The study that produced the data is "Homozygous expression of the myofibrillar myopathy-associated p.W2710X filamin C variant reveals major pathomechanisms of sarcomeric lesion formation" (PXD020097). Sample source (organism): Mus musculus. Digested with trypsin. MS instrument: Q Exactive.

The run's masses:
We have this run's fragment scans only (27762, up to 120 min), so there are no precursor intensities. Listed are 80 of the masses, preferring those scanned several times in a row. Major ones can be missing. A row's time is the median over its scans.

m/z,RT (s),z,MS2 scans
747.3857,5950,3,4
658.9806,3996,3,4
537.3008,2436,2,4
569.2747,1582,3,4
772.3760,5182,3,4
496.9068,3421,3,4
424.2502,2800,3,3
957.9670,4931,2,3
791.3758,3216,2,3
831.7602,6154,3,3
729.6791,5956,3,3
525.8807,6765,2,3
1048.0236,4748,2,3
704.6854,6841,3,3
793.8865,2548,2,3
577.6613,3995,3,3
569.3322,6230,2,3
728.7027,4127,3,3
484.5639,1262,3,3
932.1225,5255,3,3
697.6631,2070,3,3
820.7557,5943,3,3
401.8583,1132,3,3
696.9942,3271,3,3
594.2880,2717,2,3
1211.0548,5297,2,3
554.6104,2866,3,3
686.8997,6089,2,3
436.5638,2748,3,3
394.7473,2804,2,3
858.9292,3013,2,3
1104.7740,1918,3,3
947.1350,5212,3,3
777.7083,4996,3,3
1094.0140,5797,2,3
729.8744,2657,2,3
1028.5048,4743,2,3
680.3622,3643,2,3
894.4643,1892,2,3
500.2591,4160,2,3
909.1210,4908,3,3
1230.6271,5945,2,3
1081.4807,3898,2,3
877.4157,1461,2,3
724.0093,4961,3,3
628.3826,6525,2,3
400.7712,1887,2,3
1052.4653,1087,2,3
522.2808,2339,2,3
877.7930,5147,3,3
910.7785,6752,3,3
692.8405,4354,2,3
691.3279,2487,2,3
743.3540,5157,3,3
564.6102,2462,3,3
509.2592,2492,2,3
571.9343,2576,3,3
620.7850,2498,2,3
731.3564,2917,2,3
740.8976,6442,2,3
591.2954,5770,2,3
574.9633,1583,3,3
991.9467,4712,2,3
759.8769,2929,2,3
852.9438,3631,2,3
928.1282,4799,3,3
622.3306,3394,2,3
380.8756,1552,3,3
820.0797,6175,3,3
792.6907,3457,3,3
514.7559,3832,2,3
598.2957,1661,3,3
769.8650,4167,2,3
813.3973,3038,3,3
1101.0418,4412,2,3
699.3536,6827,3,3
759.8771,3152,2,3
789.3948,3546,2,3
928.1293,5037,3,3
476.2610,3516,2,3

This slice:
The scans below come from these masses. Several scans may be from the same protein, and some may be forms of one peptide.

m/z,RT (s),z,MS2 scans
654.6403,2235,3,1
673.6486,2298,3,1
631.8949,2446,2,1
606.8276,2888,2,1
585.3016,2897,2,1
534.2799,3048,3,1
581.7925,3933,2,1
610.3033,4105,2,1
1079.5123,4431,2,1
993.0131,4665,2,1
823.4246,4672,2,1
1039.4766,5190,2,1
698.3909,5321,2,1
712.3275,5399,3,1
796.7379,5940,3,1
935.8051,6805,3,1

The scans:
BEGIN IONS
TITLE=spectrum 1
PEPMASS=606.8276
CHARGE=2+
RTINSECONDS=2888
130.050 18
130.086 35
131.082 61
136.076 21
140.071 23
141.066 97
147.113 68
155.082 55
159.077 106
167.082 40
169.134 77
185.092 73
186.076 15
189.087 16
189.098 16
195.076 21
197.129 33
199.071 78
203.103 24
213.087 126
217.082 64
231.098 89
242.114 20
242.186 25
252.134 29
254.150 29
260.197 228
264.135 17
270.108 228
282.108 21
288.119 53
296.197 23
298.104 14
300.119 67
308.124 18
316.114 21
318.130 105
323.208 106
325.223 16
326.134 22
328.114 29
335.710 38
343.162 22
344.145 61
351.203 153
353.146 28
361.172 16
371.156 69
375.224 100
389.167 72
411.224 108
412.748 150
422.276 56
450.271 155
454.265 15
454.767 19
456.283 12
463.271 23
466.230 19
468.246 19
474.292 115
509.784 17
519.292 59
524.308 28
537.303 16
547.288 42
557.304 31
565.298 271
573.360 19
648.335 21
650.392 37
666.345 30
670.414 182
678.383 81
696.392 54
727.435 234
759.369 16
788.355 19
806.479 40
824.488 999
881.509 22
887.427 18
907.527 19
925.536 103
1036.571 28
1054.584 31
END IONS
ID: ASETPGPVVDLK
Reliability: secure, 99%
Explained peaks:
130.09	y1-NH3+
131.08	a2+
141.07	b2-H2O+
147.11	y1+
155.08	int(PG)
159.08	b2+
169.13	int(PV-CO)
189.09	int(SE-CO)
197.13	int(PV)
199.07	int(SE-H2O)
203.10	int(ET-CO)
213.09	int(ET-H2O)
217.08	int(SE)
231.10	int(ET)
242.19	y2-H2O+
252.13	int(PGP)
254.15	int(GPV)
260.20	y2+
270.11	b3-H2O+
288.12	b3+
296.20	int(PVV)
300.12	int(SET-H2O)
318.13	int(SET)
335.71	y6++
351.20	int(PGPV)
361.17	a4+
371.16	b4-H2O+
375.22	y3+
389.17	b4+
411.22	int(PVVD)
412.75	y8++
450.27	int(PGPVV)
454.27	y9-H2O++
456.28	y4-H2O+
463.27	y9++
474.29	y4+
524.31	int(PVVDL)
565.30	int(PGPVVD)
573.36	y5+
670.41	y6+
727.44	y7+
806.48	y8-H2O+
824.49	y8+
907.53	y9-H2O+
925.54	y9+
1036.57	y10-H2O+
1054.58	y10+

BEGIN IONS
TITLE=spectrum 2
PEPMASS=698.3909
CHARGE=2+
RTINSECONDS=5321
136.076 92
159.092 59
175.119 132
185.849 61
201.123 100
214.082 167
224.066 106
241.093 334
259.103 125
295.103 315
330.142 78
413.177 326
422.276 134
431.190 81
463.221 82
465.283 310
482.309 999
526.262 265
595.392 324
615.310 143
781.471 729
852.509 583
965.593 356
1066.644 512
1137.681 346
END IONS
ID: [Carbamidomethyl]-NSATLAWLPPLR
Reliability: favoured, 75%
Explained peaks:
159.09	imm W
175.12	y1+
241.09	b2-H2O+
259.10	b2+
330.14	b3+
413.18	b4-H2O+
431.19	b4+
465.28	y4-NH3+
482.31	y4+
526.26	b5-H2O+
595.39	y5+
615.31	b6+
781.47	y6+
852.51	y7+
965.59	y8+
1066.64	y9+
1137.68	y10+

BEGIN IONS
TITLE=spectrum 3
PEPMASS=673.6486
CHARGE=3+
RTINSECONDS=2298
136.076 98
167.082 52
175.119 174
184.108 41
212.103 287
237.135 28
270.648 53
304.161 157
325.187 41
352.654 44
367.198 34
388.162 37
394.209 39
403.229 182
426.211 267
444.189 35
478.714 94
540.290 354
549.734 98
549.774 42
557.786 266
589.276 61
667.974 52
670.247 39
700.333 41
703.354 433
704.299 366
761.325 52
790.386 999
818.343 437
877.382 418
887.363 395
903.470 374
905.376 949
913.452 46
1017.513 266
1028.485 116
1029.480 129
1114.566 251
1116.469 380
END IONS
ID: [Carbamidomethyl]-RPDYDGGSPNLSYHVER
Reliability: uncertain, 55%
Lower-ranked matches: RPD[Carbamidomethyl]YDGGSPNLSYHVER (outside chance, 15%)
The doubt is over which residue is modified.
Explained peaks under the best match:
136.08	imm Y
175.12	y1+
184.11	int(PN-CO)
212.10	int(PN)
237.14	int(HV)
270.65	y4++
304.16	y2+
325.19	int(PNL)
352.65	b5++
388.16	int(SYH)
403.23	y3+
426.21	b3+
444.19	b8-H2O++
540.29	y4+
549.73	b10-H2O++
557.79	y9++
589.28	b4+
667.97	prec-NH3+++
703.35	y5+
704.30	b5+
761.33	b6+
790.39	y6+
818.34	b7+
877.38	a8+
887.36	b8-H2O+
903.47	y7+
905.38	b8+
1017.51	y8+
1114.57	y9+
1116.47	b10+

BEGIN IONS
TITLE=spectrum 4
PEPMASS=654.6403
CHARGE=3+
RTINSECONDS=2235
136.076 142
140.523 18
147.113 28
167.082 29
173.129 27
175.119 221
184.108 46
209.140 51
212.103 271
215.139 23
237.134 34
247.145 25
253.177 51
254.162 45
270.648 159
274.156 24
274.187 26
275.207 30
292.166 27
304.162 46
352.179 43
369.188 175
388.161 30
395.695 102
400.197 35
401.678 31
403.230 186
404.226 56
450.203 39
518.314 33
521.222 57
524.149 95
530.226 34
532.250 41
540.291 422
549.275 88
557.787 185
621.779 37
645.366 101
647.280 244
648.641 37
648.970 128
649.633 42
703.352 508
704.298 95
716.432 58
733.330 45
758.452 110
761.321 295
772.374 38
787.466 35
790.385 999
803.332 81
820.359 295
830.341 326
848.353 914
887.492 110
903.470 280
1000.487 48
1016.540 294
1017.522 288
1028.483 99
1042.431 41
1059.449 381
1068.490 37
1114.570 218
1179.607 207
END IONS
ID: RPDYDGGSPNLSYHVER
Reliability: secure, 99%
Explained peaks:
136.08	imm Y
175.12	y1+
184.11	int(PN-CO)
212.10	int(PN)
237.13	b2-NH3+
254.16	b2+
270.65	y4++
304.16	y2+
352.18	y5++
369.19	b3+
388.16	int(SYH)
395.70	y6++
400.20	int(YHV)
403.23	y3+
521.22	b10-H2O++
530.23	b10++
532.25	b4+
540.29	y4+
549.28	y9-NH3++
557.79	y9++
621.78	b12-NH3++
647.28	b5+
648.64	prec-H2O+++
648.97	prec-NH3+++
703.35	y5+
704.30	b6+
733.33	a7+
761.32	b7+
772.37	y6-H2O+
790.39	y6+
820.36	a8+
830.34	b8-H2O+
848.35	b8+
903.47	y7+
1000.49	y8-NH3+
1017.52	y8+
1042.43	b10-NH3+
1059.45	b10+
1114.57	y9+

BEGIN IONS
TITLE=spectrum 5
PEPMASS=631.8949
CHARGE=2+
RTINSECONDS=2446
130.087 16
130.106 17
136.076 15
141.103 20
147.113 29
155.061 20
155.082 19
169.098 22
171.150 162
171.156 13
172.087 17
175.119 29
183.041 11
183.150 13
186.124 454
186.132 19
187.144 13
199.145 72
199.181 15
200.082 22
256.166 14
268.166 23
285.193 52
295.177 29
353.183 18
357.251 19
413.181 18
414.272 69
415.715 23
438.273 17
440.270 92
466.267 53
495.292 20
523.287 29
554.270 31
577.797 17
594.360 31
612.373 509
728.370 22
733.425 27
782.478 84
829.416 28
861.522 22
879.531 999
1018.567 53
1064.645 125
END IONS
ID: VVGKPGIPTGPIK
Reliability: secure, 99%
Explained peaks:
130.09	y1-NH3+
147.11	y1+
155.08	int(PG)
171.15	a2+
186.12	int(GK)
199.15	b2+
256.17	b3+
268.17	int(PGI)
285.19	int(VGK)
353.18	int(PTGP)
357.25	y3+
414.27	y4+
440.27	y9++
466.27	int(PGIPT)
523.29	int(PGIPTG)
594.36	y6-H2O+
612.37	y6+
782.48	y8+
861.52	y9-H2O+
879.53	y9+
1064.65	y11+

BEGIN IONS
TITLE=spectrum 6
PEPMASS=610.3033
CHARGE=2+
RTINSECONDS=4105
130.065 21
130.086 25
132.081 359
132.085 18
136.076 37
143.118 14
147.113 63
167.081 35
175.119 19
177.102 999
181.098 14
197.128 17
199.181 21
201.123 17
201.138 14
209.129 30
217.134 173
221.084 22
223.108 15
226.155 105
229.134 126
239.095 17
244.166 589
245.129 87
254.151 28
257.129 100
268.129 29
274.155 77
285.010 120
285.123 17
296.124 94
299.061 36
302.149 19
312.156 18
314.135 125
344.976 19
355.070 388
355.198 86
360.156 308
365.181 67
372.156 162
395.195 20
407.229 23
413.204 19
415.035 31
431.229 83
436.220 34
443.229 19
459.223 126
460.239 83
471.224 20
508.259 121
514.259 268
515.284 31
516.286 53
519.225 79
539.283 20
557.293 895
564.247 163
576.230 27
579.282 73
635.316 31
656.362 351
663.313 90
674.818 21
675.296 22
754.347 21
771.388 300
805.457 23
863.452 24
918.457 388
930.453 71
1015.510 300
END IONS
ID: [Carbamidomethyl]-FPFDVPSEPK
Reliability: probable, 85%
Explained peaks:
130.09	y1-NH3+
147.11	y1+
177.10	a1+
197.13	int(VP)
217.13	int(PF-CO)
226.16	y2-H2O+
244.17	y2+
245.13	int(PF)
274.16	a2+
296.12	int(PSE-H2O)
302.15	b2+
312.16	int(DVP)
314.14	int(PSE)
355.20	y3-H2O+
360.16	int(PFD)
413.20	int(VPSE)
459.22	int(PFDV)
460.24	y4+
508.26	y9++
539.28	y5-H2O+
557.29	y5+
564.25	b4+
635.32	a5+
656.36	y6+
663.31	b5+
771.39	y7+
918.46	y8+
1015.51	y9+

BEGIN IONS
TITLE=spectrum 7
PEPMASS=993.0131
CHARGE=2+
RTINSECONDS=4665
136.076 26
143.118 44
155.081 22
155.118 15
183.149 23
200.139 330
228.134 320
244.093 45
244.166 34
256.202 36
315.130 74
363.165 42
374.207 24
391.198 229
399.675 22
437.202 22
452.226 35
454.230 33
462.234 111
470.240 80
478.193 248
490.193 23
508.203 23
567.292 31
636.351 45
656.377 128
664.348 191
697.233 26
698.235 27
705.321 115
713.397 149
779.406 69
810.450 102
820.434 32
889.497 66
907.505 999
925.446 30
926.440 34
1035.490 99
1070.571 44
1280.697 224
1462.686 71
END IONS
ID: [Carbamidomethyl]-AVYAQDPLYPPGPPAFPK
Reliability: favoured, 75%
Explained peaks:
136.08	imm Y
155.08	int(PG)
200.14	a2+
228.13	b2+
244.09	int(QD)
244.17	y2+
315.13	int(AQD)
363.17	int(YAQ)
374.21	y3-NH3+
391.20	b3+
454.23	int(QDPL)
462.23	b4+
478.19	int(YAQD)
567.29	int(PGPPAF)
656.38	y6+
705.32	b6+
713.40	y7+
810.45	y8+
907.51	y9+
1070.57	y10+
1280.70	y12+

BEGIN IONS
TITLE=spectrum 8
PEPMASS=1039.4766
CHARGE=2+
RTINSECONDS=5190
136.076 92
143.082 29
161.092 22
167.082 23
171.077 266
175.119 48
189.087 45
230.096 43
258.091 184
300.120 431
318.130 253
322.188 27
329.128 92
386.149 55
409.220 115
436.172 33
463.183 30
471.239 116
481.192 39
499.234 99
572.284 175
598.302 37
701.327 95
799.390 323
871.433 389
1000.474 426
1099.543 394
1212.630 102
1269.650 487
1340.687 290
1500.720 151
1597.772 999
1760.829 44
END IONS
ID: STEYPC[Carbamidomethyl]AGLVEGLEYSFR
Reliability: secure, 99%
Explained peaks:
136.08	imm Y
161.09	a2+
171.08	b2-H2O+
175.12	y1+
189.09	b2+
230.10	int(PC[Carbamidomethyl]-CO)
258.09	int(PC[Carbamidomethyl])
300.12	b3-H2O+
318.13	b3+
322.19	y2+
329.13	int(PC[Carbamidomethyl]A)
386.15	int(PC[Carbamidomethyl]AG)
409.22	y3+
463.18	b4-H2O+
481.19	b4+
499.23	int(PC[Carbamidomethyl]AGL)
572.28	y4+
598.30	y10-NH3++
701.33	y5+
799.39	y14++
871.43	y7+
1000.47	y8+
1099.54	y9+
1212.63	y10+
1269.65	y11+
1340.69	y12+
1500.72	y13+
1597.77	y14+
1760.83	y15+

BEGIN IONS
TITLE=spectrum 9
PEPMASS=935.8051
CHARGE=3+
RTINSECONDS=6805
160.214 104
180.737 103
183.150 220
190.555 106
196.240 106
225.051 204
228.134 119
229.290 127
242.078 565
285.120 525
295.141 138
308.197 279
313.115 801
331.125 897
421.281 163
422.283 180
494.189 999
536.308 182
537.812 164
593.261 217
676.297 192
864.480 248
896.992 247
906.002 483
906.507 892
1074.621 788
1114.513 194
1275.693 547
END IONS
ID: [Carbamidomethyl]-DSAYVTWDPPIIDGGSPIINYVVEK
Reliability: uncertain, 40%
Explained peaks:
228.13	int(IN)
242.08	b2-H2O+
308.20	int(PPI)
313.12	b3-H2O+
331.13	b3+
421.28	int(PPII)
494.19	b4+
536.31	int(PPIID)
537.81	y9++
593.26	b5+
676.30	b6-H2O+
864.48	y7+
896.99	y17-H2O++
906.00	y17++
906.51	y17++ M+1
1074.62	y9+
1275.69	y12+

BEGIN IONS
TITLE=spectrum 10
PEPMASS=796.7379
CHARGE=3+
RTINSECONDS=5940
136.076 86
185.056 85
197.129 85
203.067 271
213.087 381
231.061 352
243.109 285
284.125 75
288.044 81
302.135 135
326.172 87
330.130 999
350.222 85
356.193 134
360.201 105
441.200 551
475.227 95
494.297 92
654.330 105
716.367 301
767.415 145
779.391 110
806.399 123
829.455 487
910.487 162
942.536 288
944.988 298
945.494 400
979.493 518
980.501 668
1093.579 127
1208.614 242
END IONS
ID: DDVVAPDLDLKDLPDLC[Carbamidomethyl]YLAK
Reliability: probable, 90%
Explained peaks:
136.08	imm Y
203.07	a2+
213.09	int(PD)
231.06	b2+
284.13	int(APD)
302.14	a3+
326.17	int(PDL)
330.13	b3+
441.20	int(PDLD)
494.30	y4+
654.33	y5+
767.42	y6+
944.99	y16++
945.49	y16++ M+1
979.49	y8+
980.50	y17++

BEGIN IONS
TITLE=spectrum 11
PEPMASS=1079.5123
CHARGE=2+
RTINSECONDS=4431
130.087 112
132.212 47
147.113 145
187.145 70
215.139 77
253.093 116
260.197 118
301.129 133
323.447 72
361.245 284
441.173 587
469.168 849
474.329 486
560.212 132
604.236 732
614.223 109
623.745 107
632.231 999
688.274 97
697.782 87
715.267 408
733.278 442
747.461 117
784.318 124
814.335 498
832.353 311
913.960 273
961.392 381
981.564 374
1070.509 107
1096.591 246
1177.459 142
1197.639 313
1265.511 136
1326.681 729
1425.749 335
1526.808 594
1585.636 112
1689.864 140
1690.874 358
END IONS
ID: TDDHYTVETDSFSSVLTIK
Reliability: secure, 99%
Explained peaks:
130.09	y1-NH3+
147.11	y1+
187.15	int(LT-CO)
215.14	int(LT)
253.09	int(DH)
260.20	y2+
301.13	int(HY)
361.25	y3+
441.17	a4+
469.17	b4+
474.33	y4+
604.24	a5+
614.22	b5-H2O+
623.75	b11-H2O++
632.23	b5+
715.27	b6-H2O+
733.28	b6+
747.46	y7+
784.32	b14-H2O++
814.34	b7-H2O+
832.35	b7+
913.96	y16++
961.39	b8+
981.56	y9+
1070.51	prec-H2O++
1096.59	y10+
1177.46	b10+
1197.64	y11+
1326.68	y12+
1425.75	y13+
1526.81	y14+
1585.64	b14+
1689.86	y15+

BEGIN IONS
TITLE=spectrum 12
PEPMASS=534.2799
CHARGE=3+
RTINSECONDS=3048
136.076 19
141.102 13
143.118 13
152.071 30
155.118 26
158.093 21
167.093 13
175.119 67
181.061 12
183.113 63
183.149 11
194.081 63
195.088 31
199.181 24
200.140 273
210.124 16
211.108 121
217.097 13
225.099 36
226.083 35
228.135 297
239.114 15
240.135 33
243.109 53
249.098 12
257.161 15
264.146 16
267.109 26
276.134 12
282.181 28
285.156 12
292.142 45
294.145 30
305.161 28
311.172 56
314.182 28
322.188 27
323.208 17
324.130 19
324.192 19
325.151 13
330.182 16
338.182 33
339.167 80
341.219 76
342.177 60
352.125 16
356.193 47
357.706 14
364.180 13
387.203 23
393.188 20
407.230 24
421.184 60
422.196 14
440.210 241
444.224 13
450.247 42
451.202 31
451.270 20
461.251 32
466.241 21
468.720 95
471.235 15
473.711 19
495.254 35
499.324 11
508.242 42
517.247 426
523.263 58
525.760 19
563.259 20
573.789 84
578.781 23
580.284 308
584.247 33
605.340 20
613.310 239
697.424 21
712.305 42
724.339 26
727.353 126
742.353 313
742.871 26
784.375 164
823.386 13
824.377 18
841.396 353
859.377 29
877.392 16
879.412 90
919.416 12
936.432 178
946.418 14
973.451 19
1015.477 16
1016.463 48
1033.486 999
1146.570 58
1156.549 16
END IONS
ID: VQNLLPGHEYQFR
Reliability: secure, 99%
Explained peaks:
136.08	imm Y
158.09	y1-NH3+
167.09	int(GH-CO)
175.12	y1+
195.09	int(GH)
200.14	a2+
210.12	b2-H2O+
211.11	b2-NH3+
228.14	b2+
239.11	int(HE-CO)
243.11	int(QN)
249.10	int(HE-H2O)
267.11	int(HE)
276.13	int(QF)
292.14	int(PGH)
305.16	y2-NH3+
314.18	a3+
322.19	y2+
324.13	int(GHE)
325.15	b3-NH3+
341.22	int(NLL)
342.18	b3+
356.19	int(QNL)
421.18	int(PGHE)
440.21	y6++
450.25	y3+
468.72	y7++
508.24	y8-H2O++
517.25	y8++
573.79	y9++
584.25	int(PGHEY)
613.31	y4+
712.31	int(PGHEYQ)
724.34	y5-H2O+
742.35	y5+
742.87	y12-NH3++
879.41	y6+
936.43	y7+
1015.48	y8-H2O+
1016.46	y8-NH3+
1033.49	y8+
1146.57	y9+

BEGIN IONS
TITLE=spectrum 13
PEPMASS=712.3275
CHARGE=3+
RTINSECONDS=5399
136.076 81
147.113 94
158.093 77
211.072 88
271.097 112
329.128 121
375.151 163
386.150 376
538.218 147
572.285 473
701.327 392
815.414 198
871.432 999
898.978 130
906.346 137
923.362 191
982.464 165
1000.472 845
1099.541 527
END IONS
ID: [Carbamidomethyl]-STEYPC[Carbamidomethyl]AGLVEGLEYSFR
Reliability: outside chance, 35%
Explained peaks:
136.08	imm Y
158.09	y1-NH3+
329.13	int(PC[Carbamidomethyl]A)
375.15	b3+
386.15	int(PC[Carbamidomethyl]AG)
538.22	b4+
572.29	y4+
701.33	y5+
871.43	y7+
923.36	b8+
982.46	y8-H2O+
1000.47	y8+
1099.54	y9+

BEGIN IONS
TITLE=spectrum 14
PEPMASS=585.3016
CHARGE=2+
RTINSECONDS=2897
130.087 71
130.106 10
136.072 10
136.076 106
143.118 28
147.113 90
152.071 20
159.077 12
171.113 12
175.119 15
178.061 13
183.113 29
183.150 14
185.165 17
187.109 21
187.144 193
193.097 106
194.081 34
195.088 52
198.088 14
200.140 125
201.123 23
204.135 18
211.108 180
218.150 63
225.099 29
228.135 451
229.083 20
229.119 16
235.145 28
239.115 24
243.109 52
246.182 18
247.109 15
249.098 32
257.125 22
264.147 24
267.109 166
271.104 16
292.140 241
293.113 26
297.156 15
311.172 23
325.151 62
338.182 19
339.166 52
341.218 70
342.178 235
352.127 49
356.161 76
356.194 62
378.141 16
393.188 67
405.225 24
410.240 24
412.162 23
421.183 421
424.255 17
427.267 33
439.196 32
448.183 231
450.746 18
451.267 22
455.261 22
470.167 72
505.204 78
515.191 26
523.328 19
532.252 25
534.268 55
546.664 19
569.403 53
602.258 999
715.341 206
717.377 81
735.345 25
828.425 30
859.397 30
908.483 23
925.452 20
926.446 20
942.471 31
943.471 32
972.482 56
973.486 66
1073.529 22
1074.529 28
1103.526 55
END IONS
Relative to scan 12, the neutral mass is about 431.23 Da lighter. The peaks in common include scan 12's b2+ and b3+. Moved by the same mass: scan 12's y6+ to 448.18 (y3+ here), y7+ to 505.20 (y4+ here), y8+ to 602.26 (y5+ here), y9+ to 715.34 (y6+ here).
ID: VQNLLPGHEY
Reliability: secure, 99%
Explained peaks:
136.08	imm Y
195.09	int(GH)
200.14	a2+
211.11	b2-NH3+
228.14	b2+
239.12	int(HE-CO)
243.11	int(QN)
249.10	int(HE-H2O)
267.11	int(HE)
292.14	int(PGH)
293.11	y2-H2O+
325.15	b3-NH3+
341.22	int(NLL)
342.18	b3+
356.19	int(QNL)
405.23	int(LPGH)
421.18	int(PGHE)
427.27	a4+
448.18	y3+
455.26	b4+
505.20	y4+
602.26	y5+
715.34	y6+
828.43	y7+
942.47	y8+
943.47	y8+ M+1

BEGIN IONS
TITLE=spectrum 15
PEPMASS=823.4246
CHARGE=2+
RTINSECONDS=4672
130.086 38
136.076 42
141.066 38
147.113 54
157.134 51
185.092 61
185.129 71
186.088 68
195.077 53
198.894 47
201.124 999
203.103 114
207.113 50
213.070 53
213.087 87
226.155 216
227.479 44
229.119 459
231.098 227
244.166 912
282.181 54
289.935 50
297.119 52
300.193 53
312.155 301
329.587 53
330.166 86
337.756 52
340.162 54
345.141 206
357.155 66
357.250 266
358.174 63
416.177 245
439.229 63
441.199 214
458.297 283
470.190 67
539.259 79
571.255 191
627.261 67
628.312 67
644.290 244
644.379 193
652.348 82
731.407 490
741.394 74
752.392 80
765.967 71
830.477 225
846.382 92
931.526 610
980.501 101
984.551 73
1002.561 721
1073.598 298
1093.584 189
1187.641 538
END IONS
ID: DITENAATVSWTLPK
Reliability: secure, 99%
Explained peaks:
130.09	y1-NH3+
147.11	y1+
186.09	int(NA)
201.12	a2+
203.10	int(TE-CO)
213.09	int(TE-H2O)
226.16	y2-H2O+
229.12	b2+
231.10	int(TE)
244.17	y2+
312.16	b3-H2O+
330.17	b3+
345.14	int(TEN)
357.25	y3+
358.17	int(NAAT)
416.18	int(TENA)
441.20	b4-H2O+
458.30	y4+
627.26	b6-NH3+
644.29	b6+
644.38	y5+
731.41	y6+
830.48	y7+
931.53	y8+
984.55	y9-H2O+
1002.56	y9+
1073.60	y10+
1187.64	y11+

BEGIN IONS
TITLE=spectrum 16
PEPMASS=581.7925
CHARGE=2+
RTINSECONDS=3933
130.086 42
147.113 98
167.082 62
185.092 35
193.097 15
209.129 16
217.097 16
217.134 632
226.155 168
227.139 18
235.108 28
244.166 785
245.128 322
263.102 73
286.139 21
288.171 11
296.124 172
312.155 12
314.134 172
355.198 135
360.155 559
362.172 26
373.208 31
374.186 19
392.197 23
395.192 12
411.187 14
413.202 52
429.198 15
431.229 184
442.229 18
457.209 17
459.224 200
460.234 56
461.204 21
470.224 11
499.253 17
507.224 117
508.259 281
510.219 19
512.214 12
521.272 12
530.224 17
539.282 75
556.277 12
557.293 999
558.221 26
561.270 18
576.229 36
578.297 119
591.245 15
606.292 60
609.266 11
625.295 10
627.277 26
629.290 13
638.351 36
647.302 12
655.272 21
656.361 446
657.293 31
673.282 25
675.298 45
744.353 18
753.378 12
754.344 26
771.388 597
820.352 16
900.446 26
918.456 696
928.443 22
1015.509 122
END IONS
Against scan 6, this peptide measures about 57.02 Da lighter. Recurring here: scan 6's y1+, y2+, y5+, y6+, y7+, y8+, y9+ and y9++. Moved by the same mass: scan 6's b2+ to 245.13, b4+ to 507.22, b5+ to 606.29.
ID: FPFDVPSEPK
Reliability: secure, 99%
Explained peaks:
130.09	y1-NH3+
147.11	y1+
167.08	int(PS-H2O)
185.09	int(PS)
217.13	a2+
226.16	y2-H2O+
227.14	y2-NH3+
235.11	int(FD-CO)
244.17	y2+
245.13	b2+
263.10	int(FD)
296.12	int(PSE-H2O)
312.16	int(DVP)
314.13	int(PSE)
355.20	y3-H2O+
360.16	int(PFD)
362.17	int(FDV)
373.21	y3+
374.19	b3-H2O+
392.20	b3+
411.19	int(PSEP)
413.20	int(VPSE)
442.23	y4-H2O+
459.22	int(PFDV)
499.25	y9-H2O++
507.22	b4+
508.26	y9++
539.28	y5-H2O+
556.28	int(PFDVP)
557.29	y5+
578.30	a5+
606.29	b5+
638.35	y6-H2O+
656.36	y6+
753.38	y7-H2O+
771.39	y7+
900.45	y8-H2O+
918.46	y8+
1015.51	y9+

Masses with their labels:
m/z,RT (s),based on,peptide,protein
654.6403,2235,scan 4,RPDYDGGSPNLSYHVER,Ttn
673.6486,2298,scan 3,[Carbamidomethyl]-RPDYDGGSPNLSYHVER (uncertain),"Ttn, if the peptide is right"
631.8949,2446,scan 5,VVGKPGIPTGPIK,Ttn
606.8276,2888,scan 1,ASETPGPVVDLK,Ttn
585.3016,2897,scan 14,VQNLLPGHEY,Ttn
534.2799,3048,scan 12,VQNLLPGHEYQFR,Ttn
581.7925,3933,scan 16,FPFDVPSEPK,Ttn
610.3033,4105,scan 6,[Carbamidomethyl]-FPFDVPSEPK,Ttn
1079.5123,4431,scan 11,TDDHYTVETDSFSSVLTIK,Ttn
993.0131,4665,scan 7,[Carbamidomethyl]-AVYAQDPLYPPGPPAFPK (uncertain),"Ttn, if the peptide is right"
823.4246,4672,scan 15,DITENAATVSWTLPK,Ttn
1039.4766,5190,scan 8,STEYPC[Carbamidomethyl]AGLVEGLEYSFR,Ttn
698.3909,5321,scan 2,[Carbamidomethyl]-NSATLAWLPPLR (uncertain),"Ttn, if the peptide is right"
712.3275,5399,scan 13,[Carbamidomethyl]-STEYPC[Carbamidomethyl]AGLVEGLEYSFR (only a guess),"Ttn, if the peptide is right"
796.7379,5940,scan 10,DDVVAPDLDLKDLPDLC[Carbamidomethyl]YLAK,Ttn
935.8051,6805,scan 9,[Carbamidomethyl]-DSAYVTWDPPIIDGGSPIINYVVEK (only a guess),"Ttn, if the peptide is right"

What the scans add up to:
- Scans 1, 4, 5, 6, 8, 10, 11, 12, 14, 15 and 16: 10 peptides of Titin (Ttn, A2ASS6). These scans cover residues 19342-19360, 19503-19517, 19912-19928, 20246-20258, 20876-20885, 20937-20954, 21669-21680, 21764-21784 and 21861-21873 of its 35213 residues. Scans 2, 3, 7, 9 and 13 may belong here too.